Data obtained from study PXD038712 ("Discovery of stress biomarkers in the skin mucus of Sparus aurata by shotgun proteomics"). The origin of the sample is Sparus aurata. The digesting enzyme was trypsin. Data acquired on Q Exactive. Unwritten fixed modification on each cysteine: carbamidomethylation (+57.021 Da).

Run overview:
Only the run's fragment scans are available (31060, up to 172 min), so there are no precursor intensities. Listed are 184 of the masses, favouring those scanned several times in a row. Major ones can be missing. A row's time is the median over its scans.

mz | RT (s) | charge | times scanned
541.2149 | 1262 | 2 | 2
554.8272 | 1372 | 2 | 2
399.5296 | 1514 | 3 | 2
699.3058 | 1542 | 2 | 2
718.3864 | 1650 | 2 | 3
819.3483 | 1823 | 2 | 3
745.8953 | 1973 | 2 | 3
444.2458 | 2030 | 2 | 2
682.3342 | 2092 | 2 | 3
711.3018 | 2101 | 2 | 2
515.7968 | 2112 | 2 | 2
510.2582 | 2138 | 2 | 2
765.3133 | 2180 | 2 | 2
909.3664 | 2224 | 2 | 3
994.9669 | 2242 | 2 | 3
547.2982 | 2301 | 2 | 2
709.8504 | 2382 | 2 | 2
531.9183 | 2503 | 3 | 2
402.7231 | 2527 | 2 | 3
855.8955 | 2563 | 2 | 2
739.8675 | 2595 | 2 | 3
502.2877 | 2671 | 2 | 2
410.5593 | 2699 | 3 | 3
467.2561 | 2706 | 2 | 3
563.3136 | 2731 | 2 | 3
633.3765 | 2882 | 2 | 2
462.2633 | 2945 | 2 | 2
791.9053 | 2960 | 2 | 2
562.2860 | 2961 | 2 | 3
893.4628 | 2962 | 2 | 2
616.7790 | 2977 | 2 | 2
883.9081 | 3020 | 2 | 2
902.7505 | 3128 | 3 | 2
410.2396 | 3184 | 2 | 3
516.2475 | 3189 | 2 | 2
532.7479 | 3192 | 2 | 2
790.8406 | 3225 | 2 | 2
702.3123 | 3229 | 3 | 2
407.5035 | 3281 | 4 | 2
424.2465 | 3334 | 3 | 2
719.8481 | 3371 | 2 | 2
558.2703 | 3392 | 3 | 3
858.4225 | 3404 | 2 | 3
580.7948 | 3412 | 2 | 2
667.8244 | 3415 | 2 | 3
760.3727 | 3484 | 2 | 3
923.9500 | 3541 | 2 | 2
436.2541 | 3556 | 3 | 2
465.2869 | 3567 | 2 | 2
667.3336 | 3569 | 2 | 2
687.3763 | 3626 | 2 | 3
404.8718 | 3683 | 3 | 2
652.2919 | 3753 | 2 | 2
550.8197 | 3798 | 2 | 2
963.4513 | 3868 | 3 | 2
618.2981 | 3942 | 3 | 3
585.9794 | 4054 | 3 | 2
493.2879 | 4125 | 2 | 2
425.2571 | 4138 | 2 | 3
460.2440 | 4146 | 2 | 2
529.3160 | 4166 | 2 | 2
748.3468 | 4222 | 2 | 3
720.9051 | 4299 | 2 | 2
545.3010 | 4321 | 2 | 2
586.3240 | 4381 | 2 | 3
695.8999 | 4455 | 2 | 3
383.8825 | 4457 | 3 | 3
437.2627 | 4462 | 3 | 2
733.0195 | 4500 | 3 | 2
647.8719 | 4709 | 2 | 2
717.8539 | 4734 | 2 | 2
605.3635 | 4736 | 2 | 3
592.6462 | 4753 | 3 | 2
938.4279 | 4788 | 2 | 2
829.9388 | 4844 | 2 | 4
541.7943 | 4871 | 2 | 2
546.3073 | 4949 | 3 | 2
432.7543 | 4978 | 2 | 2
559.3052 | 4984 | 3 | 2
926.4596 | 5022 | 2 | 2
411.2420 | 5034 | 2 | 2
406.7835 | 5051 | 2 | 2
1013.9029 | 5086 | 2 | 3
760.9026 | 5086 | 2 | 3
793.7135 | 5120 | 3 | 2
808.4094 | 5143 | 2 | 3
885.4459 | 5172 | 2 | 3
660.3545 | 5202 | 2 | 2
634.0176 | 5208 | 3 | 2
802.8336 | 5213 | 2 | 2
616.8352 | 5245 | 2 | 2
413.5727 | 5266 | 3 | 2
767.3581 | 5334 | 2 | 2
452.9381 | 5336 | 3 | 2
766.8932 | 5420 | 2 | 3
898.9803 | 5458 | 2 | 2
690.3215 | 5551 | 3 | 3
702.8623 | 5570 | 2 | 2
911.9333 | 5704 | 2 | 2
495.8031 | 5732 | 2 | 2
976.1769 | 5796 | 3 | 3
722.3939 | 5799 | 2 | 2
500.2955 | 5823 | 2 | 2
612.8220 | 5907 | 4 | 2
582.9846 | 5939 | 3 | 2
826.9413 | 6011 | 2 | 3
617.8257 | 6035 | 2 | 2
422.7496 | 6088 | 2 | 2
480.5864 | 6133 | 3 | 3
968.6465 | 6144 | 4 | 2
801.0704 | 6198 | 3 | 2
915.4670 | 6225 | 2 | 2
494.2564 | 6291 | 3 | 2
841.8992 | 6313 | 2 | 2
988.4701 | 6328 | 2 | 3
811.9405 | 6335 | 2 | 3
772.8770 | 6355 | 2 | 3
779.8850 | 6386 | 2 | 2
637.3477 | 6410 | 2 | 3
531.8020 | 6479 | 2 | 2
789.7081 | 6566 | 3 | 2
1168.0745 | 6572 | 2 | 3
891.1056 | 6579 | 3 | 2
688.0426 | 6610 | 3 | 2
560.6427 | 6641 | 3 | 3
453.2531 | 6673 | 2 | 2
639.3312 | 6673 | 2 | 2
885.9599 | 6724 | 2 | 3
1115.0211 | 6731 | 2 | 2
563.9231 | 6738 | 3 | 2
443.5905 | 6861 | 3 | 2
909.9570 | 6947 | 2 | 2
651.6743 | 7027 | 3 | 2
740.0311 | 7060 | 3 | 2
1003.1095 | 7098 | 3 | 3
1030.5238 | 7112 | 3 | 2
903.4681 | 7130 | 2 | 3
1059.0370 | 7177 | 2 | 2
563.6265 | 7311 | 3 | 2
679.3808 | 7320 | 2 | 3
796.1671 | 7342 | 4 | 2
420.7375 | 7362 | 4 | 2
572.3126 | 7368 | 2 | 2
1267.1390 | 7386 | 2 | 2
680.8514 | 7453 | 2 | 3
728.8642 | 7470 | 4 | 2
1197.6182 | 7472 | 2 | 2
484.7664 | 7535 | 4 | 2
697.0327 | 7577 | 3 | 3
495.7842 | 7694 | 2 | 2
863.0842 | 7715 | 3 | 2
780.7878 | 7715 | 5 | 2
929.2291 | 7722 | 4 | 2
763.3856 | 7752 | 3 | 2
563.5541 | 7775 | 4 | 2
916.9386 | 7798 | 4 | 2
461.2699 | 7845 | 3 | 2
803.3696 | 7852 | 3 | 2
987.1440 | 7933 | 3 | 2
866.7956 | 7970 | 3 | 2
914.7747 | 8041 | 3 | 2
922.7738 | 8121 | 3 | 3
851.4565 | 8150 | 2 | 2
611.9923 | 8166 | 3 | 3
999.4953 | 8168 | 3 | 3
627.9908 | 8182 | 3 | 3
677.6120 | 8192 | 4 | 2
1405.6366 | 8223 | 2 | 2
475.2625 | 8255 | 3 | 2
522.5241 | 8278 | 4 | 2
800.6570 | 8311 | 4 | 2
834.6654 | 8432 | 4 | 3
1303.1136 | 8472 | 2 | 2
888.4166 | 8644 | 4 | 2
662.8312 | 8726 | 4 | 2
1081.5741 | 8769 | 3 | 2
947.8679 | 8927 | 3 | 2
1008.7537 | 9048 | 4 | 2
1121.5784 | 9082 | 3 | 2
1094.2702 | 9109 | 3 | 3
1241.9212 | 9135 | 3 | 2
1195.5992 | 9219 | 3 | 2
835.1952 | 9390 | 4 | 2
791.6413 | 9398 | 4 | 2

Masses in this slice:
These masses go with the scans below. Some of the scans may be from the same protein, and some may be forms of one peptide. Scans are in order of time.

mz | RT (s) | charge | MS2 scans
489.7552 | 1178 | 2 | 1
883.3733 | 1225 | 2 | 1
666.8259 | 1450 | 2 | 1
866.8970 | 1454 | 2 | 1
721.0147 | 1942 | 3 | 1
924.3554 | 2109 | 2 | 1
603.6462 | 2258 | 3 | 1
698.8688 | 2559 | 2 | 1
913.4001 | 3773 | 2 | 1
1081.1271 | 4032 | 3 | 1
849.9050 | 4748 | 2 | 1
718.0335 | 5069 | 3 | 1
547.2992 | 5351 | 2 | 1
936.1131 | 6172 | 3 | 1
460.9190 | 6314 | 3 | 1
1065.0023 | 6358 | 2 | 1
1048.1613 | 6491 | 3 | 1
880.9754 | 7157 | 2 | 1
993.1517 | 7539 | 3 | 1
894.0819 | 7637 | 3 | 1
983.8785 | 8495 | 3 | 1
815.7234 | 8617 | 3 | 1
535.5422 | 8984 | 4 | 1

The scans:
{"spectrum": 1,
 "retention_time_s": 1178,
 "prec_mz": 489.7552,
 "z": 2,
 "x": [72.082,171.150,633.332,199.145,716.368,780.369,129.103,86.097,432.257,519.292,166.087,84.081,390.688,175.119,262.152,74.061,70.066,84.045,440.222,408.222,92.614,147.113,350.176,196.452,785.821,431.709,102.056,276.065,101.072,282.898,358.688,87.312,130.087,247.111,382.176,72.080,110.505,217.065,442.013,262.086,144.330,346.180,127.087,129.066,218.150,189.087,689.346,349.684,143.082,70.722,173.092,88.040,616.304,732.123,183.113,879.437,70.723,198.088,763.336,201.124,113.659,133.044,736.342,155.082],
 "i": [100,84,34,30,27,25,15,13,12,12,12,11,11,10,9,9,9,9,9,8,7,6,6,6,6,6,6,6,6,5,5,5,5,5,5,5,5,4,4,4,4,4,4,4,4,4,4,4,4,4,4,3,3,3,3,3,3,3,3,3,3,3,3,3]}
Match: VVM(ox)NSGISR (very high, 99%)
From: NTR domain-containing protein (LOC115576906, A0A671YE32)
Assigned peaks: 72.082 (imm. V), 171.150 (a(2)+), 633.332 (y(6)+), 199.145 (b(2)+), 716.368 (y(7)-CH4SO+), 780.369 (y(7)+), 86.097 (imm. L/I), 432.257 (y(4)+), 519.292 (y(5)+), 390.688 (y(7)++), 175.119 (y(1)+), 262.152 (y(2)+), 440.222 (y(8)++), 408.222 (y(8)-CH4SO++), 431.709 (y(8)-NH3++), 358.688 (y(7)-CH4SO++), 247.111 (int(VM(ox))), 382.176 (y(7)-NH3++), 262.086 (int(M(ox)N)), 346.180 (b(3)+), 616.304 (y(6)-NH3+), 183.113 (int(IS-H2O)), 879.437 (y(8)+), 763.336 (y(7)-NH3+), 201.124 (int(IS))

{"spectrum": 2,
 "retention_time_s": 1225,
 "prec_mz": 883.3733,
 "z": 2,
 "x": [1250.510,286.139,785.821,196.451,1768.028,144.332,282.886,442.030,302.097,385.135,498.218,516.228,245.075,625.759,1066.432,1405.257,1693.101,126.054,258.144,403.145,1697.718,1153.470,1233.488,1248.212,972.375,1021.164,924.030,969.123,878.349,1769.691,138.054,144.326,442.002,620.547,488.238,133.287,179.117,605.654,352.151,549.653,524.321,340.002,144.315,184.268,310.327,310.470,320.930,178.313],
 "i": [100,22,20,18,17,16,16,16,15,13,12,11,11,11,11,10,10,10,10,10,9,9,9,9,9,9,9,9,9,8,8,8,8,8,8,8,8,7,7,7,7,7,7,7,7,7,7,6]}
Match: LGDETPSSTNNGSDDEK (high, 90%)
From: Rab GTPase-activating protein 1 (RABGAP1, A0A671XC48)
Assigned peaks: 1250.510 (y(12)+), 286.139 (b(3)+), 302.097 (int(GDE)), 498.218 (b(5)-H2O+), 516.228 (b(5)+), 625.759 (y(12)++), 1066.432 (y(10)+), 258.144 (a(3)+), 403.145 (int(GDET)), 1153.470 (y(11)+), 1233.488 (y(12)-NH3+), 878.349 (y(8)+), 488.238 (a(5)+)

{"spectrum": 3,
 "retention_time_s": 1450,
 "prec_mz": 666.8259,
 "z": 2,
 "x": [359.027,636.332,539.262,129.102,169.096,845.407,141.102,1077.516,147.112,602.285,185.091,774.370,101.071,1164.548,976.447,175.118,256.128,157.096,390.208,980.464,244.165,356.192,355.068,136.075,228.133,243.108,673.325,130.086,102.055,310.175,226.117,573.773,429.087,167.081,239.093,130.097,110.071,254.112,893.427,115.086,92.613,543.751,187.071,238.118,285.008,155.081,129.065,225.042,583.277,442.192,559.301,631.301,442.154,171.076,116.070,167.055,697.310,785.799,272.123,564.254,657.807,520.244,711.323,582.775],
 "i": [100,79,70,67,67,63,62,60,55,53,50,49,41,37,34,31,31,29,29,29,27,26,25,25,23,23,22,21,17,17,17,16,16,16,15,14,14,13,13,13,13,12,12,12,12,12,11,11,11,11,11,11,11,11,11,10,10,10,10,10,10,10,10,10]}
Match: APSPSEQPASAYK (very high, 99%)
From: Cytoplasmic tRNA 2-thiolation protein 2 (ctu2, A0A671WVV7)
Assigned peaks: 636.332 (y(6)+), 539.262 (y(10)++), 129.102 (y(1)-H2O+), 169.096 (b(2)+), 141.102 (a(2)+), 1077.516 (y(10)+), 147.112 (y(1)+), 101.071 (imm. Q), 1164.548 (y(11)+), 256.128 (b(3)+), 980.464 (y(9)+), 136.075 (imm. Y), 228.133 (a(3)+), 130.086 (y(1)-NH3+), 102.055 (imm. E), 310.175 (y(2)+), 573.773 (y(11)-H2O++), 254.112 (int(SPS-H2O)), 893.427 (y(8)+), 238.118 (b(3)-H2O+), 583.277 (y(11)++ iso1), 442.192 (int(PSEQ)), 631.301 (y(12)++), 697.310 (b(7)+), 272.123 (int(SPS)), 582.775 (y(11)++)

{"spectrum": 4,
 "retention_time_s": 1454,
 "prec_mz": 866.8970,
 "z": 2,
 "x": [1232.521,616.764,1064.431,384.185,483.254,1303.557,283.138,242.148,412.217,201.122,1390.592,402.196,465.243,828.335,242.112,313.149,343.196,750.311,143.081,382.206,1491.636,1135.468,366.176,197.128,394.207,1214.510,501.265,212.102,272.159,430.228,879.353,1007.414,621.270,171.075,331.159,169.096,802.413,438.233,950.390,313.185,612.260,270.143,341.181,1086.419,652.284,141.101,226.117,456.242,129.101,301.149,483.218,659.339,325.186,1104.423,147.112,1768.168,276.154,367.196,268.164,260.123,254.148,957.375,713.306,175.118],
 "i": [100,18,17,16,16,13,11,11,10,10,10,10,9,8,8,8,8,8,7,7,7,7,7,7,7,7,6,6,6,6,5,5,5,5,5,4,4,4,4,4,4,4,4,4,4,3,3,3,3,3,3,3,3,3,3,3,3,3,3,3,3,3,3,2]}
Match: AAVTSAPAGGAEETDEEK (very high, 99%)
From: Rab GTPase-activating protein 1 (RABGAP1, A0A671XC48)
Assigned peaks: 1232.521 (y(12)+), 616.764 (y(12)++), 1064.431 (y(10)+), 483.254 (b(6)-H2O+), 1303.557 (y(13)+), 283.138 (int(PAGG)), 242.148 (b(3)+), 412.217 (b(5)-H2O+), 201.122 (int(VT)), 1390.592 (y(14)+), 242.112 (int(TSA-H2O)), 343.196 (b(4)+), 750.311 (y(6)+), 143.081 (b(2)+), 1491.636 (y(15)+), 1135.468 (y(11)+), 1214.510 (y(12)-H2O+), 501.265 (b(6)+), 272.159 (int(AVT)), 430.228 (b(5)+), 879.353 (y(7)+), 1007.414 (y(9)+), 621.270 (y(5)+), 169.096 (int(AP)), 950.390 (y(8)+), 652.284 (y(13)++), 141.101 (int(AP-CO)), 226.117 (int(PAG)), 129.101 (y(1)-H2O+), 483.218 (int(PAGGAE)), 325.186 (b(4)-H2O+), 147.112 (y(1)+), 276.154 (y(2)+), 260.123 (int(TSA)), 254.148 (int(AVT-H2O))

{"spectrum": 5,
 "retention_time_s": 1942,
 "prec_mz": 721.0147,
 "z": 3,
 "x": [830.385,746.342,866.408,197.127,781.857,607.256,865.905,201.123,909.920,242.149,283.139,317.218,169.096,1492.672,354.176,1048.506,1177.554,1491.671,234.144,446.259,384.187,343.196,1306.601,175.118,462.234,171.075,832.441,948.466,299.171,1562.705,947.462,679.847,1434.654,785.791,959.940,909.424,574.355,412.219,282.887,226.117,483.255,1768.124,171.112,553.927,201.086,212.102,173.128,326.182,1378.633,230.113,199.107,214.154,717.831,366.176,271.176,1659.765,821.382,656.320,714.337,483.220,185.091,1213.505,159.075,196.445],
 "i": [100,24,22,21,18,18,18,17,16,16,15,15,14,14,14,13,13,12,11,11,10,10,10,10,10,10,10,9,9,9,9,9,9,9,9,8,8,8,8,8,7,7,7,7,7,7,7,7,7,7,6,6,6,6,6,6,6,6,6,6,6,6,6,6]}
Match: AAVTSAPAGGAEETDEEKEGLK via the M+1 peak (very high, 99%)
From: Rab GTPase-activating protein 1 (RABGAP1, A0A671XC48)
Assigned peaks: 830.385 (y(16)++), 746.342 (y(14)++), 866.408 (y(17)++ iso1), 781.857 (y(15)++), 865.905 (y(17)++), 201.123 (int(VT)), 909.920 (y(18)++ iso1), 242.149 (b(3)+), 283.139 (int(PAGG)), 317.218 (y(3)+), 169.096 (int(AP)), 1492.672 (y(14)+ iso1), 354.176 (int(PAGGA)), 1048.506 (y(9)+), 1177.554 (y(10)+), 1491.671 (y(14)+), 446.259 (y(4)+), 343.196 (b(4)+), 1306.601 (y(11)+), 832.441 (y(7)+), 948.466 (y(8)+ iso1), 1562.705 (y(15)+), 947.462 (y(8)+), 1434.654 (y(13)+), 959.940 (y(19)++), 909.424 (y(18)++), 574.355 (y(5)+), 412.219 (b(5)-H2O+), 226.117 (int(PAG)), 483.255 (b(6)-H2O+), 171.112 (int(AV)), 201.086 (int(AE)), 173.128 (int(VT-CO)), 214.154 (a(3)+), 717.831 (y(13)++), 1659.765 (y(16)+), 821.382 (y(16)-H2O++), 483.220 (int(PAGGAE)), 159.075 (int(SA))

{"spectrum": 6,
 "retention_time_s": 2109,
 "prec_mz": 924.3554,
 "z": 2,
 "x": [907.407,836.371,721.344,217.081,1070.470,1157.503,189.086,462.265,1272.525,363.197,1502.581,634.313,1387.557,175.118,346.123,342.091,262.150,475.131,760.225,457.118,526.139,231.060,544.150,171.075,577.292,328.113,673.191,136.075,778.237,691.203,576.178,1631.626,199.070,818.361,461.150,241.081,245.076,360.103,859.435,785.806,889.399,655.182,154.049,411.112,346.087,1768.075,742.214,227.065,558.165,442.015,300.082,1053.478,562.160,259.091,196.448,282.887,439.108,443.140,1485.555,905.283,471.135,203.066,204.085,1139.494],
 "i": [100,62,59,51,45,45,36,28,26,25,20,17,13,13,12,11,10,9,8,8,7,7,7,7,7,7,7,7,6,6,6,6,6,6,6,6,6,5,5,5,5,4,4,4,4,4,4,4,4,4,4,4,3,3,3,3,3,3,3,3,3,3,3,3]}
Match: SEEDDDSYADSGDVTSR (very high, 99%)
From: NTR domain-containing protein (LOC115576906, A0A671YE32)
Assigned peaks: 907.407 (y(9)+), 836.371 (y(8)+), 721.344 (y(7)+), 217.081 (b(2)+), 1070.470 (y(10)+), 1157.503 (y(11)+), 189.086 (a(2)+), 462.265 (y(4)+), 1272.525 (y(12)+), 363.197 (y(3)+), 1502.581 (y(14)+), 634.313 (y(6)+), 1387.557 (y(13)+), 175.118 (y(1)+), 346.123 (b(3)+), 342.091 (int(EDD-H2O)), 262.150 (y(2)+), 475.131 (int(EDDD)), 760.225 (b(7)-H2O+), 231.060 (int(DD)), 577.292 (y(5)+), 328.113 (b(3)-H2O+), 673.191 (b(6)-H2O+), 136.075 (imm. Y), 778.237 (b(7)+), 691.203 (b(6)+), 576.178 (b(5)+), 1631.626 (y(15)+), 199.070 (b(2)-H2O+), 818.361 (y(8)-H2O+), 461.150 (b(4)+), 241.081 (int(EE-H2O)), 245.076 (int(ED)), 360.103 (int(EDD)), 889.399 (y(9)-H2O+), 346.087 (int(DDD)), 227.065 (int(ED-H2O)), 558.165 (b(5)-H2O+), 259.091 (int(EE)), 443.140 (b(4)-H2O+), 1485.555 (y(14)-NH3+), 203.066 (int(DS)), 1139.494 (y(11)-H2O+)

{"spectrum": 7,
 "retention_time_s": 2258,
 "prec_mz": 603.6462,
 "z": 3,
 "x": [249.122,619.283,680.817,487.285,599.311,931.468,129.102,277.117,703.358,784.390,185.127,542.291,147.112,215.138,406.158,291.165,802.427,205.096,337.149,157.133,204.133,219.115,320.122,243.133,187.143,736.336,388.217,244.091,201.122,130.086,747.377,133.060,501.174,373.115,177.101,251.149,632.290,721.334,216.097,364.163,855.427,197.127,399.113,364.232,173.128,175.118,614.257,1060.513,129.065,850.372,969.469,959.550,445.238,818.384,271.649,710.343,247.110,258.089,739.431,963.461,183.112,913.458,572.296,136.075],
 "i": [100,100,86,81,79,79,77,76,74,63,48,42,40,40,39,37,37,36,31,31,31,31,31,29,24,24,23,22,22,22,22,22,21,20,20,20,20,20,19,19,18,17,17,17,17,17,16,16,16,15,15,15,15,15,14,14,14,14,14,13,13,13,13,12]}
Match: LALSQAQQNAGQGPGPSGK (very high, 99%)
From: LUC7-like 3 pre-mRNA splicing factor (luc7l3, A0A671UZ46)
Assigned peaks: 599.311 (y(7)+), 129.102 (y(1)-H2O+), 784.390 (y(9)+), 185.127 (b(2)+), 542.291 (y(6)+), 147.112 (y(1)+), 291.165 (y(3)+), 157.133 (a(2)+), 204.133 (y(2)+), 388.217 (y(4)+), 130.086 (y(1)-NH3+), 855.427 (y(10)+), 969.469 (y(11)+), 445.238 (y(5)+), 271.649 (y(6)++), 710.343 (y(8)-NH3+)
Probably mixed in: FGDQPCDQLKPSACGK/3 at m/z 603.27, with 205.096 (b(2)+), 320.122 (b(3)+), 364.163 (y(3)+), 619.283 (y(6)+), 747.377 (y(7)+)

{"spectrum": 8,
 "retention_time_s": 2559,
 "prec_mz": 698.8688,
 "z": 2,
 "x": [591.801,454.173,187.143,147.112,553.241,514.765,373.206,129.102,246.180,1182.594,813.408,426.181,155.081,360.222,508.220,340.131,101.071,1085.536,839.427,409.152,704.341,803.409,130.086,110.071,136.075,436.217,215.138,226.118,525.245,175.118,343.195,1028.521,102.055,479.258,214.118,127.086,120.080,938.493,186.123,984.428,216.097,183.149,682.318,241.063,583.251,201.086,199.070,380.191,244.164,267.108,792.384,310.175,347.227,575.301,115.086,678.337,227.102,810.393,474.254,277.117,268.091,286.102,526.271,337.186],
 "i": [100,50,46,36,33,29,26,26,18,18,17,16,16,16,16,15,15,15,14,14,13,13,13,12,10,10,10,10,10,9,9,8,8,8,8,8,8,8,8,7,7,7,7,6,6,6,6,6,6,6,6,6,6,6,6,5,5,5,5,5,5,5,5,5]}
Match: TIPGPQVETTPEK (very high, 99%)
From: Caveolae associated protein 2a (CAVIN2, A0A671W2Q9)
Assigned peaks: 591.801 (y(11)++), 187.143 (a(2)+), 147.112 (y(1)+), 514.765 (y(9)++), 373.206 (y(3)+), 129.102 (y(1)-H2O+), 1182.594 (y(11)+), 101.071 (imm. Q), 1085.536 (y(10)+), 704.341 (y(6)+), 803.409 (y(7)+), 130.086 (y(1)-NH3+), 215.138 (b(2)+), 1028.521 (y(9)+), 102.055 (imm. E), 479.258 (int(PGPQV)), 380.191 (int(PGPQ)), 575.301 (y(5)+), 474.254 (y(4)+)

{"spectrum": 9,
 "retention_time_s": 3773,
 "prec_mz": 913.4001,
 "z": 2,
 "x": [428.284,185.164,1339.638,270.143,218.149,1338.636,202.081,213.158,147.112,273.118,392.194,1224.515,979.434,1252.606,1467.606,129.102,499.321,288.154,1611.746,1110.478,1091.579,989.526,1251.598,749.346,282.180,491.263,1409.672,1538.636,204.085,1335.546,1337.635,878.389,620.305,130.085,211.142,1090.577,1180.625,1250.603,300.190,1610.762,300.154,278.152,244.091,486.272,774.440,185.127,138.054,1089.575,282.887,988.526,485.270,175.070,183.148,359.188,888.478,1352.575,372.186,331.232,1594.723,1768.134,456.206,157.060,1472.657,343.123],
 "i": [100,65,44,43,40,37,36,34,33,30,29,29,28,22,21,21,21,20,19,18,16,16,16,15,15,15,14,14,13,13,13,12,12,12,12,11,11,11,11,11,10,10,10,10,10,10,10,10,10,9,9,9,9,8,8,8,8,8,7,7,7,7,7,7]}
Match: SSLADQNMTEEEVNMK (very high, 99%)
From: Dystonin (DST, A0A671WQE1)
Assigned peaks: 270.143 (b(3)-H2O+), 147.112 (y(1)+), 392.194 (y(3)+), 1224.515 (y(10)+), 979.434 (y(8)+), 1467.606 (y(12)+), 129.102 (y(1)-H2O+), 288.154 (b(3)+), 1110.478 (y(9)+), 749.346 (y(6)+), 491.263 (y(4)+), 1538.636 (y(13)+), 878.389 (y(7)+), 620.305 (y(5)+), 130.085 (y(1)-NH3+), 300.154 (int(LAD)), 278.152 (y(2)+), 175.070 (b(2)+), 359.188 (b(4)+), 1352.575 (y(11)+), 456.206 (b(5)-H2O+), 157.060 (b(2)-H2O+)

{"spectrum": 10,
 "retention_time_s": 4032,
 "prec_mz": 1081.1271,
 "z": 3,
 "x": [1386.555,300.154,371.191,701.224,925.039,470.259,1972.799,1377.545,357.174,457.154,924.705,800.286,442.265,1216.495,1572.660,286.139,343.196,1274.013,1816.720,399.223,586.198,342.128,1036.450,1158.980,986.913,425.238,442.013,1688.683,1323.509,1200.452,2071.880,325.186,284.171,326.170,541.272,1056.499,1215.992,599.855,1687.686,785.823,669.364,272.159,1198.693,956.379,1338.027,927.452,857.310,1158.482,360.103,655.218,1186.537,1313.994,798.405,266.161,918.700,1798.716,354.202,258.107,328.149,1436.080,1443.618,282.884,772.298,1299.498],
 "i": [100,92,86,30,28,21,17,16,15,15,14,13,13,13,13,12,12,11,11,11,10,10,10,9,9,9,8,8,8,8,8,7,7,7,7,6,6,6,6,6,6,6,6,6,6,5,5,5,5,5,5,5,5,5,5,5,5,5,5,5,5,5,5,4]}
Match: ADLAVPEDDEDVGVEDEEEEEEEKEQHK (very high, 99%)
From: Caveolae associated protein 2a (CAVIN2, A0A671W2Q9)
Assigned peaks: 1386.555 (y(23)++), 300.154 (b(3)+), 371.191 (b(4)+), 701.224 (int(PEDDED)), 470.259 (b(5)+), 1972.799 (y(16)+), 1377.545 (y(23)-H2O++), 457.154 (int(PEDD)), 442.265 (a(5)+), 1216.495 (y(20)++ iso1), 1572.660 (y(12)+), 286.139 (int(GVE)), 343.196 (a(4)+), 1816.720 (y(14)+), 399.223 (int(DLAV)), 586.198 (int(PEDDE)), 342.128 (int(PED)), 1036.450 (y(17)++), 1158.980 (y(19)++ iso1), 986.913 (y(16)++), 1688.683 (y(13)+ iso1), 2071.880 (y(17)+), 284.171 (y(2)+), 326.170 (int(VPE)), 541.272 (y(4)+), 1056.499 (y(8)+), 1215.992 (y(20)++), 1687.686 (y(13)+), 669.364 (y(5)+), 272.159 (a(3)+), 1338.027 (y(22)++), 927.452 (y(7)+), 1158.482 (y(19)++), 360.103 (int(EDD)), 798.405 (y(6)+), 266.161 (y(2)-H2O+), 258.107 (int(EQ)), 1436.080 (y(24)++), 1443.618 (y(11)+)

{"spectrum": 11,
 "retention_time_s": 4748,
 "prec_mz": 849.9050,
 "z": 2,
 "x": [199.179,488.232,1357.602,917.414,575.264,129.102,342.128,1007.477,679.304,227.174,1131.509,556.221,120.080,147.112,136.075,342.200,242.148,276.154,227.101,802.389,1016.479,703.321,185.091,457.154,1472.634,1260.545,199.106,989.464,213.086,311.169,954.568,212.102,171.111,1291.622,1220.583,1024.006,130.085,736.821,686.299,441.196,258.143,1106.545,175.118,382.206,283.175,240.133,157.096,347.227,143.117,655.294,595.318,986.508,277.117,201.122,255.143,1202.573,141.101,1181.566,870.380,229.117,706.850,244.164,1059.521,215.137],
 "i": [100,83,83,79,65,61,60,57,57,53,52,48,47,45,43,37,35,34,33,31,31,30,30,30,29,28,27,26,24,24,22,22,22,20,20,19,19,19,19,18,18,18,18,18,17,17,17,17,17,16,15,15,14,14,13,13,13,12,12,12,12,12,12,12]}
Match: LLDPEDVDVQSPDEK (very high, 99%)
From: Dystonin (DST, A0A671WQE1)
Assigned peaks: 199.179 (a(2)+), 488.232 (y(4)+), 1357.602 (y(12)+), 917.414 (y(8)+), 575.264 (y(5)+), 129.102 (y(1)-H2O+), 342.128 (int(DPE)), 679.304 (y(12)++), 227.174 (b(2)+), 1131.509 (y(10)+), 556.221 (int(PEDVD)), 147.112 (y(1)+), 342.200 (b(3)+), 276.154 (y(2)+), 227.101 (int(PE)), 802.389 (y(7)+), 1016.479 (y(9)+), 703.321 (y(6)+), 185.091 (int(SP)), 457.154 (int(DPED)), 1472.634 (y(13)+), 1260.545 (y(11)+), 199.106 (int(PE-CO)), 213.086 (int(DP)), 130.085 (y(1)-NH3+), 736.821 (y(13)++), 686.299 (y(6)-NH3+), 441.196 (int(PEDV)), 258.143 (y(2)-H2O+), 157.096 (int(SP-CO)), 655.294 (int(PEDVDV)), 201.122 (int(LD-CO)), 229.117 (int(LD))

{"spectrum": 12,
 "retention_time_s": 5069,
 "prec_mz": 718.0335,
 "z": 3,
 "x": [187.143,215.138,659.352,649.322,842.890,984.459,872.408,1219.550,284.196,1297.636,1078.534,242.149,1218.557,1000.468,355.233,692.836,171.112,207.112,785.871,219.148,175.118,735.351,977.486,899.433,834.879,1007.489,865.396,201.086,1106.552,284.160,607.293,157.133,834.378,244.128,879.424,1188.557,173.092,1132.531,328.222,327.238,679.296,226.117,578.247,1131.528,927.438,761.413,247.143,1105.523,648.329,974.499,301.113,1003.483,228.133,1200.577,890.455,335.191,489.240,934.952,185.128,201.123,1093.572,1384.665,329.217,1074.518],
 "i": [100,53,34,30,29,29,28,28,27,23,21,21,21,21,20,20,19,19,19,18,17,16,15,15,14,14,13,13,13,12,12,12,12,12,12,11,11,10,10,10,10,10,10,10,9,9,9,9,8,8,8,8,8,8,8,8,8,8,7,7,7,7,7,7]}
Match: LGLAINGESPSIQHQFNGNR (very high, 99%)
From: Caveolae associated protein 2a (CAVIN2, A0A671W2Q9)
Assigned peaks: 649.322 (y(11)++), 842.890 (y(15)++), 872.408 (y(7)+), 284.196 (b(3)+), 1297.636 (y(11)+), 242.149 (int(GLA)), 1000.468 (y(8)+), 355.233 (b(4)+), 692.836 (y(12)++), 171.112 (b(2)+), 785.871 (y(14)++), 175.118 (y(1)+), 735.351 (y(6)+), 899.433 (y(16)++), 834.879 (y(15)-NH3++ iso1), 607.293 (y(5)+), 834.378 (y(15)-NH3++), 327.238 (a(4)+), 301.113 (int(NGE)), 1200.577 (y(10)+), 934.952 (y(17)++), 1384.665 (y(12)+)

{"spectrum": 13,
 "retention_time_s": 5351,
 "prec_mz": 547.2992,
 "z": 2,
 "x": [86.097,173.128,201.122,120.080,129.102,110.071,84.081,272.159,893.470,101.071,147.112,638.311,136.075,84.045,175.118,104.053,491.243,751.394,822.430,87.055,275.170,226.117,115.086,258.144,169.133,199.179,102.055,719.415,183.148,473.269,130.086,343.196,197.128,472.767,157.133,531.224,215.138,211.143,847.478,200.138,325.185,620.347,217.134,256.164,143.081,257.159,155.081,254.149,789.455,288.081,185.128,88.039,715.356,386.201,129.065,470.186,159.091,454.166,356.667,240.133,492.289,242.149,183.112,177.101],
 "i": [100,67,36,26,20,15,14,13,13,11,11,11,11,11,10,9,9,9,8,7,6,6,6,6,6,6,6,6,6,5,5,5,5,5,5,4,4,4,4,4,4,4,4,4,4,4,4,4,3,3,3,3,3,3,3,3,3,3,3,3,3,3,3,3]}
Match: SLAALFSEQK (very high, 99%)
From: MYB binding protein (P160) 1a (MYBBP1A, A0A671TT56)
Assigned peaks: 86.097 (imm. L/I), 173.128 (a(2)+), 201.122 (b(2)+), 120.080 (imm. F), 129.102 (y(1)-H2O+), 84.081 (imm. K-NH3), 272.159 (b(3)+), 893.470 (y(8)+), 101.071 (imm. Q), 147.112 (y(1)+), 638.311 (y(5)+), 84.045 (imm. E-H2O), 491.243 (y(4)+), 751.394 (y(6)+), 822.430 (y(7)+), 275.170 (y(2)+), 115.086 (int(AA-CO)), 258.144 (y(2)-NH3+), 102.055 (imm. E), 130.086 (y(1)-NH3+), 343.196 (b(4)+), 157.133 (int(LA-CO)), 325.185 (b(4)-H2O+), 256.164 (int(LAA)), 143.081 (int(AA)), 257.159 (y(2)-H2O+), 254.149 (b(3)-H2O+), 185.128 (int(LA)), 386.201 (y(3)-H2O+), 183.112 (b(2)-H2O+)

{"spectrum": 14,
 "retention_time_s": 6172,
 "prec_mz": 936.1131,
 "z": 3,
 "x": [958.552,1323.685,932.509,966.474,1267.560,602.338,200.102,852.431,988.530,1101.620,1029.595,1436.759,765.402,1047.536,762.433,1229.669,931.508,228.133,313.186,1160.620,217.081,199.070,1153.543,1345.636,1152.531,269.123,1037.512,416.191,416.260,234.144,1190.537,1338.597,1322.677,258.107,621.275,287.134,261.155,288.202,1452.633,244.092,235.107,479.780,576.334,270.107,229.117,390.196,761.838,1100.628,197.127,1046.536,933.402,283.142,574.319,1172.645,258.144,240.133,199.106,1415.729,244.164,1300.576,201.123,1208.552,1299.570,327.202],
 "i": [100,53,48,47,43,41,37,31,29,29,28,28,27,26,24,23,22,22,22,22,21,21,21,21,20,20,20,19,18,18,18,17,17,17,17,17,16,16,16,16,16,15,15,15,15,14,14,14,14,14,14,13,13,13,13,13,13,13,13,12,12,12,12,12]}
Match: DTASASDQESTEQVQEAAPVSVASALSK (high, 90%)
From: Leucine zipper protein 1 (LUZP1, A0A671VAZ9)
Assigned peaks: 958.552 (y(10)+), 1029.595 (y(11)+), 762.433 (y(8)+), 1229.669 (y(13)+), 217.081 (b(2)+), 199.070 (b(2)-H2O+), 234.144 (y(2)+), 479.780 (y(10)++), 576.334 (y(6)+), 270.107 (b(3)-H2O+), 1100.628 (y(12)+), 258.144 (int(SVA)), 240.133 (int(AAP)), 201.123 (y(4)-NH3++)
Probably mixed in: AQSFIYIDPTKIEESK/2 at m/z 934.98, with 200.102 (b(2)+), 287.134 (b(3)+), 931.508 (y(8)+), 1046.536 (y(9)+), 1322.677 (y(11)+)

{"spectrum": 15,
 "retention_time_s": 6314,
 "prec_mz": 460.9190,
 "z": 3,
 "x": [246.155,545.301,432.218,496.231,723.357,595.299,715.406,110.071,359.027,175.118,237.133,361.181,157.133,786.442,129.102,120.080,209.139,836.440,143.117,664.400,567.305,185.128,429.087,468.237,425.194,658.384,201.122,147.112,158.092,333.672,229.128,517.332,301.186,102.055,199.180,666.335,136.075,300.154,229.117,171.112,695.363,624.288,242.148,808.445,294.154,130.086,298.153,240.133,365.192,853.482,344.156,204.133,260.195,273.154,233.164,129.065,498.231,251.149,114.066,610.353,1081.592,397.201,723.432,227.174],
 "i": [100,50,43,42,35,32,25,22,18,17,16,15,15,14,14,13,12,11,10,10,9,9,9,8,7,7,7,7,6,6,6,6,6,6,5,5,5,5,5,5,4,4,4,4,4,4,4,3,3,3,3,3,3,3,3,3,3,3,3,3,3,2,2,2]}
Match: HVGMAVAGLLADAR (very high, 99%)
From: Proteasome subunit alpha type (PSMA3, A0A671YKE2)
Assigned peaks: 246.155 (y(2)+), 545.301 (y(5)+), 432.218 (y(4)+), 496.231 (b(5)+), 723.357 (b(8)+), 595.299 (b(6)+), 715.406 (y(7)+), 110.071 (imm. H), 175.118 (y(1)+), 237.133 (b(2)+), 361.181 (y(3)+), 157.133 (int(LA-CO)), 786.442 (y(8)+), 209.139 (a(2)+), 836.440 (b(9)+), 143.117 (int(AV-CO)), 567.305 (a(6)+), 185.128 (int(LA)), 468.237 (a(5)+), 425.194 (b(4)+), 658.384 (y(6)+), 158.092 (y(1)-NH3+), 333.672 (b(7)++), 229.128 (y(2)-NH3+), 199.180 (int(LL-CO)), 666.335 (b(7)+), 300.154 (int(LAD)), 171.112 (int(AV)), 695.363 (a(8)+), 242.148 (int(AVA)), 808.445 (a(9)+), 294.154 (b(3)+), 298.153 (b(6)++), 344.156 (y(3)-NH3+), 273.154 (y(5)++), 129.065 (int(AG)), 397.201 (a(4)+), 227.174 (int(LL))

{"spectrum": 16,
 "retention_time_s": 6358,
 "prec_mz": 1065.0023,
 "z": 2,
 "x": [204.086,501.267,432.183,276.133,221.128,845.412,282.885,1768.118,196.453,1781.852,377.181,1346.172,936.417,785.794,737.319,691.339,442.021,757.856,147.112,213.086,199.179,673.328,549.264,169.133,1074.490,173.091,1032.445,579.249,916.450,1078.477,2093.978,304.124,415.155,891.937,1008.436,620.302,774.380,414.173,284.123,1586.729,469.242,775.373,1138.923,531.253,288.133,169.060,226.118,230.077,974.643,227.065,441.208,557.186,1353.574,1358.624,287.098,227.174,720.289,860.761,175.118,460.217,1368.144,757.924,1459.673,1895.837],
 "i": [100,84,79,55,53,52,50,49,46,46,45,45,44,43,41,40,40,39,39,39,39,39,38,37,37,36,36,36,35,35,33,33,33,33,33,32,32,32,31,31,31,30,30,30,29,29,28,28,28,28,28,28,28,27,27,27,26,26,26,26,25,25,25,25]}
Match: TFQTAAATAATSAAQGTFQGNN (high, 90%)
From: Secretory carrier-associated membrane protein (SCAMP2, A0A671X9Q5)
Assigned peaks: 432.183 (y(4)+), 221.128 (a(2)+), 845.412 (b(9)-H2O+), 377.181 (b(3)+), 936.417 (y(9)+), 737.319 (y(7)+), 691.339 (b(7)+), 673.328 (b(7)-H2O+), 549.264 (b(5)+), 579.249 (y(5)+), 916.450 (b(10)-H2O+), 304.124 (y(3)+), 415.155 (y(4)-NH3+), 620.302 (b(6)+), 774.380 (b(8)-H2O+), 414.173 (y(4)-H2O+), 531.253 (b(5)-H2O+), 230.077 (y(2)-NH3+), 287.098 (y(3)-NH3+), 720.289 (y(7)-NH3+), 460.217 (b(4)-H2O+)

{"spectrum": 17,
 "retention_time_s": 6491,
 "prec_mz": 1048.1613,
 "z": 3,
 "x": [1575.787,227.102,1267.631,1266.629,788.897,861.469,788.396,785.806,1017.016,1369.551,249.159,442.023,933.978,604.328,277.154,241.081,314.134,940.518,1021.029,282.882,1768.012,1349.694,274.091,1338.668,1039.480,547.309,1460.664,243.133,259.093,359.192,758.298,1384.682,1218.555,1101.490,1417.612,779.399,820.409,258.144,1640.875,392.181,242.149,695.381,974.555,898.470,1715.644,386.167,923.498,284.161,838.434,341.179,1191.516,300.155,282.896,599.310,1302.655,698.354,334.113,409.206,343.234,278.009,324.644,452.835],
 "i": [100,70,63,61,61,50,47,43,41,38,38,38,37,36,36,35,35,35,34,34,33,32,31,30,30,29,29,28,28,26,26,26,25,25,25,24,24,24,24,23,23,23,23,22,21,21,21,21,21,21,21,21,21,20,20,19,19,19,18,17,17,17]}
Match: LYVGSDSESNNSDVVPESSSNINSISALEK via the M+1 peak (very low, 30%) / LYVGSDSESN(deam)NSDVVPESSSNINSISALEK (very low, 15%) / LYVGSDSESNN(deam)SDVVPESSSNINSISALEK (very low, 15%)
The 1 Da shift has two readings: isotope or deamidation.
From: Leucine zipper protein 1 (LUZP1, A0A671VAZ9), if the peptide is right
Assigned peaks for the first candidate: 1575.787 (y(15)+), 788.897 (y(15)++ iso1), 861.469 (y(8)+), 788.396 (y(15)++), 249.159 (a(2)+), 277.154 (b(2)+), 314.134 (int(PES)), 1349.694 (y(13)+), 547.309 (y(5)+), 359.192 (int(SISA)), 779.399 (y(15)-H2O++), 258.144 (y(2)-H2O+), 974.555 (y(9)+)

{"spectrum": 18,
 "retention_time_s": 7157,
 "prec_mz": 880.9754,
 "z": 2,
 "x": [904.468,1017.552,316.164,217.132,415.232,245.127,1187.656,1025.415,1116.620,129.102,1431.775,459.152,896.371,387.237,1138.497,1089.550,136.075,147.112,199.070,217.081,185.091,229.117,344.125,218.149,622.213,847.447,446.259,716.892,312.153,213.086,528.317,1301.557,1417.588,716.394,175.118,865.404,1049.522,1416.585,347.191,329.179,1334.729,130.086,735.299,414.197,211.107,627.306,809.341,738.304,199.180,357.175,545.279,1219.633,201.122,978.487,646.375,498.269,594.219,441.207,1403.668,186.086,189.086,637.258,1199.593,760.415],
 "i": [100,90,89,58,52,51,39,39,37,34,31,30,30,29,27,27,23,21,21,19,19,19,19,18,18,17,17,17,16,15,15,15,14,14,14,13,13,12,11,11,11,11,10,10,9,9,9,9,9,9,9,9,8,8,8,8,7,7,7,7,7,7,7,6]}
Match: ESIPFAVIGSNTVVEAK (very high, 99%)
From: Septin-type G domain-containing protein (septin4b, A0A671WZY4)
Assigned peaks: 904.468 (y(9)+), 1017.552 (y(10)+), 316.164 (int(PFA)), 217.132 (int(PF-CO)), 415.232 (int(PFAV)), 245.127 (int(PF)), 1187.656 (y(12)+), 1116.620 (y(11)+), 129.102 (y(1)-H2O+), 1431.775 (y(14)+), 147.112 (y(1)+), 199.070 (b(2)-H2O+), 217.081 (b(2)+), 229.117 (int(VE)), 218.149 (y(2)+), 847.447 (y(8)+), 446.259 (y(4)+), 716.892 (y(14)++ iso1), 312.153 (b(3)-H2O+), 528.317 (int(PFAVI)), 716.394 (y(14)++), 347.191 (y(3)+), 329.179 (y(3)-H2O+), 1334.729 (y(13)+), 130.086 (y(1)-NH3+), 211.107 (int(VE-H2O)), 627.306 (b(6)-H2O+), 201.122 (y(2)-NH3+), 646.375 (y(6)+), 189.086 (a(2)+), 1199.593 (b(12)-NH3+), 760.415 (y(7)+)

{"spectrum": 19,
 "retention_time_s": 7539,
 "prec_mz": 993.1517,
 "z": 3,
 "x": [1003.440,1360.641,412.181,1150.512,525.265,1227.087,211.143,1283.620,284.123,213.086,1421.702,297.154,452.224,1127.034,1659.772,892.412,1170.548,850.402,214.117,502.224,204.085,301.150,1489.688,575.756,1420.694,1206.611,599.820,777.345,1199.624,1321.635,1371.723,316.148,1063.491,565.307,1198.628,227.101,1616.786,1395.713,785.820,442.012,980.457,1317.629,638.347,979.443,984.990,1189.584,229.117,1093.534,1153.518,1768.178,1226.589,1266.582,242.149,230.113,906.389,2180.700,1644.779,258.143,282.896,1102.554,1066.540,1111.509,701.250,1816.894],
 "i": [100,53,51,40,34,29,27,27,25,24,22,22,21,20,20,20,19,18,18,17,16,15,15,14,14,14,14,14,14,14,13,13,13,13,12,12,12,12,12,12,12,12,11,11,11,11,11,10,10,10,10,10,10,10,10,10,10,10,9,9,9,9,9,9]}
Match: no confident match

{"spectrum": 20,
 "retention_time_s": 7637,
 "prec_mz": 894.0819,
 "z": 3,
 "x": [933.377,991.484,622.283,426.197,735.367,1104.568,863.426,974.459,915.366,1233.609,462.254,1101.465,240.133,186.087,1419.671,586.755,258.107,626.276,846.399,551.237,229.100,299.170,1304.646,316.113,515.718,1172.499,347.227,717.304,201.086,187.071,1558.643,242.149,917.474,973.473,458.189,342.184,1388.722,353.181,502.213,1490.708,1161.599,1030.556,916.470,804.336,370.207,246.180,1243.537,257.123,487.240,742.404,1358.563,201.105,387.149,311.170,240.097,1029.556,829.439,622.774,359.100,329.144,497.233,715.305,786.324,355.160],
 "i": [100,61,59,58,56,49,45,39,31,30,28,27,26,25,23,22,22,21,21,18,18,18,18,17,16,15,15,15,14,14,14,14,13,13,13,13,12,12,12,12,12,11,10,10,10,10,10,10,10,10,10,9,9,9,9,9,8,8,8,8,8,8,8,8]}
Match: no confident match

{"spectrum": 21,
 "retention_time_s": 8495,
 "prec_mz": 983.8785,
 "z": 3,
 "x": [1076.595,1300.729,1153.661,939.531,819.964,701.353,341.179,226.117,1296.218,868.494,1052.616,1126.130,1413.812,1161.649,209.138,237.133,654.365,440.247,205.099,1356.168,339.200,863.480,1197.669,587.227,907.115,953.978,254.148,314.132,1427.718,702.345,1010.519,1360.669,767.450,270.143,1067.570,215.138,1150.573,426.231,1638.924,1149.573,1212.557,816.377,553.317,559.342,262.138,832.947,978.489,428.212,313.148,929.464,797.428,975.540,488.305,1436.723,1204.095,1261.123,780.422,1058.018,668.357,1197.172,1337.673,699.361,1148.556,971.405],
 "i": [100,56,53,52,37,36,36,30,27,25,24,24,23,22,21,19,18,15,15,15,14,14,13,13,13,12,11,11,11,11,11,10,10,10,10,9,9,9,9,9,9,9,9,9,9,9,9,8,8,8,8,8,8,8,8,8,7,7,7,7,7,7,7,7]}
Match: GLTSPTAAVPSSPVDRGQVSAITVVALLDK (high, 90%)
From: Caveolae associated protein 2a (CAVIN2, A0A671W2Q9)
Assigned peaks: 1076.595 (y(21)++), 341.179 (b(4)-H2O+), 1296.218 (y(26)++), 1126.130 (y(22)++), 1413.812 (y(14)+), 1161.649 (y(23)++), 440.247 (int(PTAAV)), 339.200 (int(AAVP)), 1197.669 (y(24)++ iso1), 254.148 (b(3)-H2O+), 270.143 (int(PTA)), 559.342 (y(5)+), 262.138 (y(2)+), 975.540 (y(19)-H2O++), 488.305 (y(4)+), 780.422 (b(9)-H2O+), 1197.172 (y(24)++), 699.361 (b(8)+)

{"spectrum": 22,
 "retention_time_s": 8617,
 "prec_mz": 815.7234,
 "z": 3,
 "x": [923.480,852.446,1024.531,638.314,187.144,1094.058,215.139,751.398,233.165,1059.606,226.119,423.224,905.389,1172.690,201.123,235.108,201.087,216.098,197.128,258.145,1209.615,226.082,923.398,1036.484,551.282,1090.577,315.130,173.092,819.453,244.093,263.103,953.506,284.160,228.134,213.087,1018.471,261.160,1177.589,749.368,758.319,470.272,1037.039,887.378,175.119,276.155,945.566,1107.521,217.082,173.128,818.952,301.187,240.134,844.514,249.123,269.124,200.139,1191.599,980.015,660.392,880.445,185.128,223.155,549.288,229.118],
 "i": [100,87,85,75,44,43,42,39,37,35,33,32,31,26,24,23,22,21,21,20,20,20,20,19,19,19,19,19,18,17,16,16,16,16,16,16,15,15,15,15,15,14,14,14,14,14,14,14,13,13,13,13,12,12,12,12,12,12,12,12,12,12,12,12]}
Match: LTSEDETFLAENATATLSQFEK (very high, 99%)
From: Leucine zipper and CTNNBIP1 domain containing (LZIC, A0A671UQC6)
Assigned peaks: 923.480 (y(8)+), 852.446 (y(7)+), 1024.531 (y(9)+), 638.314 (y(5)+), 187.144 (a(2)+), 215.139 (b(2)+), 751.398 (y(6)+), 233.165 (int(FL-CO)), 423.224 (y(3)+), 905.389 (b(8)-H2O+), 201.123 (int(LS)), 201.087 (int(AE)), 216.098 (int(SQ)), 197.128 (b(2)-H2O+), 258.145 (y(2)-H2O+), 1209.615 (y(11)+), 226.082 (int(EN-H2O)), 923.398 (b(8)+), 1036.484 (b(9)+), 551.282 (y(4)+), 315.130 (int(AEN)), 173.092 (int(AT)), 244.093 (int(EN)), 284.160 (b(3)-H2O+), 1018.471 (b(9)-H2O+), 261.160 (int(FL)), 758.319 (b(7)-H2O+), 276.155 (y(2)+), 1107.521 (b(10)+), 217.082 (int(SE)), 173.128 (int(LS-CO)), 249.123 (int(TF)), 1191.599 (y(11)-H2O+), 185.128 (int(LA))

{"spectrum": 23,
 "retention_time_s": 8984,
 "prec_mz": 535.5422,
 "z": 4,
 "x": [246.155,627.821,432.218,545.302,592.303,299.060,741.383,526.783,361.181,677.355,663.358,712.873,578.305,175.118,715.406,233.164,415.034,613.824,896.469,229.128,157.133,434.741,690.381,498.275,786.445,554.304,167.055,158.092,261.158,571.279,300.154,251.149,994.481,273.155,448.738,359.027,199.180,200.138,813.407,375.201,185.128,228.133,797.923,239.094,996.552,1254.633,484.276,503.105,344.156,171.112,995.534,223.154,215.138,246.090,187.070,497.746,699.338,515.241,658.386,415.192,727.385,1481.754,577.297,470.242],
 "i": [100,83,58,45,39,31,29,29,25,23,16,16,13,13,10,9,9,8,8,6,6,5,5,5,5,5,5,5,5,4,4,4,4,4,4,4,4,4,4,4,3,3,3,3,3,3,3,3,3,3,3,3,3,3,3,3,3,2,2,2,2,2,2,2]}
Relative to scan 15, the neutral mass is about 758.40 Da heavier. Shared peaks include that scan's y(2)+, y(3)+, y(4)+, y(5)+, y(5)++, y(6)+, y(7)+ and y(8)+. Shifted by that mass, divided by the ion's charge: that scan's b(2)+ to 995.534 (b(8)+ here), b(5)+ to 1254.633 (b(11)+ here), b(6)++ to 677.355 (b(12)++ here), b(7)++ to 712.873 (b(13)++ here), b(8)+ to 1481.754 (b(14)+ here).
Match: IFNIDRHVGMAVAGLLADAR (very high, 99%)
From: Proteasome subunit alpha type (PSMA3, A0A671YKE2)
Assigned peaks: 246.155 (y(2)+), 627.821 (b(11)++), 432.218 (y(4)+), 545.302 (y(5)+), 592.303 (b(10)++), 741.383 (b(14)++), 526.783 (b(9)++), 361.181 (y(3)+), 677.355 (b(12)++), 712.873 (b(13)++), 175.118 (y(1)+), 715.406 (y(7)+), 233.164 (a(2)+), 613.824 (y(13)-NH3++), 896.469 (b(7)+), 229.128 (y(2)-NH3+), 157.133 (int(LA-CO)), 498.275 (b(8)++), 786.445 (y(8)+), 158.092 (y(1)-NH3+), 261.158 (b(2)+), 300.154 (int(LAD)), 273.155 (y(5)++), 448.738 (b(7)++), 200.138 (int(NI-CO)), 375.201 (b(3)+), 185.128 (int(LA)), 228.133 (int(NI)), 797.923 (b(15)++), 1254.633 (b(11)+), 344.156 (y(3)-NH3+), 171.112 (int(AV)), 995.534 (b(8)+), 187.070 (int(AD)), 658.386 (y(6)+), 415.192 (y(4)-NH3+), 1481.754 (b(14)+)

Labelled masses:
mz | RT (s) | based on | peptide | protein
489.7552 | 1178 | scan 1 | VVM(ox)NSGISR | NTR domain-containing protein (A0A671YE32)
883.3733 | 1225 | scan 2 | LGDETPSSTNNGSDDEK | RABGAP1
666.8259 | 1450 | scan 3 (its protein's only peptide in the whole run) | APSPSEQPASAYK | ctu2 (rests on one peptide)
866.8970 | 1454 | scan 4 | AAVTSAPAGGAEETDEEK | RABGAP1
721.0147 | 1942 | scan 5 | AAVTSAPAGGAEETDEEKEGLK via the M+1 peak | RABGAP1
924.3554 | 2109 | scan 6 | SEEDDDSYADSGDVTSR | NTR domain-containing protein (A0A671YE32)
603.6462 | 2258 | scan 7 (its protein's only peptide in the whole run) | LALSQAQQNAGQGPGPSGK | luc7l3 (rests on one peptide)
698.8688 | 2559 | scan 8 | TIPGPQVETTPEK | CAVIN2
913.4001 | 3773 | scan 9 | SSLADQNMTEEEVNMK | DST
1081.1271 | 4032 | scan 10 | ADLAVPEDDEDVGVEDEEEEEEEKEQHK | CAVIN2
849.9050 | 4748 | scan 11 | LLDPEDVDVQSPDEK | DST
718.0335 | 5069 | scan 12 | LGLAINGESPSIQHQFNGNR | CAVIN2
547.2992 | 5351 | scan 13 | SLAALFSEQK | MYBBP1A
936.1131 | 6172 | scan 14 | DTASASDQESTEQVQEAAPVSVASALSK | LUZP1
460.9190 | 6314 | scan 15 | HVGMAVAGLLADAR | PSMA3
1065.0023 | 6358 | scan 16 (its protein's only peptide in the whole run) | TFQTAAATAATSAAQGTFQGNN | SCAMP2 (rests on one peptide)
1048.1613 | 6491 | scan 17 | LYVGSDSESNNSDVVPESSSNINSISALEK via the M+1 peak (only a guess) | LUZP1, if the peptide is right
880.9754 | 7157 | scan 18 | ESIPFAVIGSNTVVEAK | septin4b
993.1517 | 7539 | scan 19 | no label | -
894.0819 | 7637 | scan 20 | no label | -
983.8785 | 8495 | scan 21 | GLTSPTAAVPSSPVDRGQVSAITVVALLDK | CAVIN2
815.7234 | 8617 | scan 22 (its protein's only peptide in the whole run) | LTSEDETFLAENATATLSQFEK | LZIC (rests on one peptide)
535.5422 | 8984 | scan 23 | IFNIDRHVGMAVAGLLADAR | PSMA3

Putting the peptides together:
- Scans 1 and 6: 2 peptides of NTR domain-containing protein (LOC115576906, A0A671YE32). These scans cover residues 594-610 and 805-813 of its 1182 residues.
- Scans 2, 4 and 5: 3 peptides of Rab GTPase-activating protein 1 (RABGAP1, A0A671XC48). These scans cover residues 31-47 and 1008-1029 of its 1094 residues.
- Scans 8, 10, 12 and 21: 4 peptides of Caveolae associated protein 2a (CAVIN2, A0A671W2Q9). These scans cover residues 20-32, 60-89 and 403-450 of its 503 residues.
- Scans 9 and 11: 2 peptides of Dystonin (DST, A0A671WQE1). These scans cover residues 402-416 and 768-783 of its 6286 residues.
- Scans 15 and 23: 2 peptides of Proteasome subunit alpha type (PSMA3, A0A671YKE2). These scans cover residues 67-86 of its 255 residues.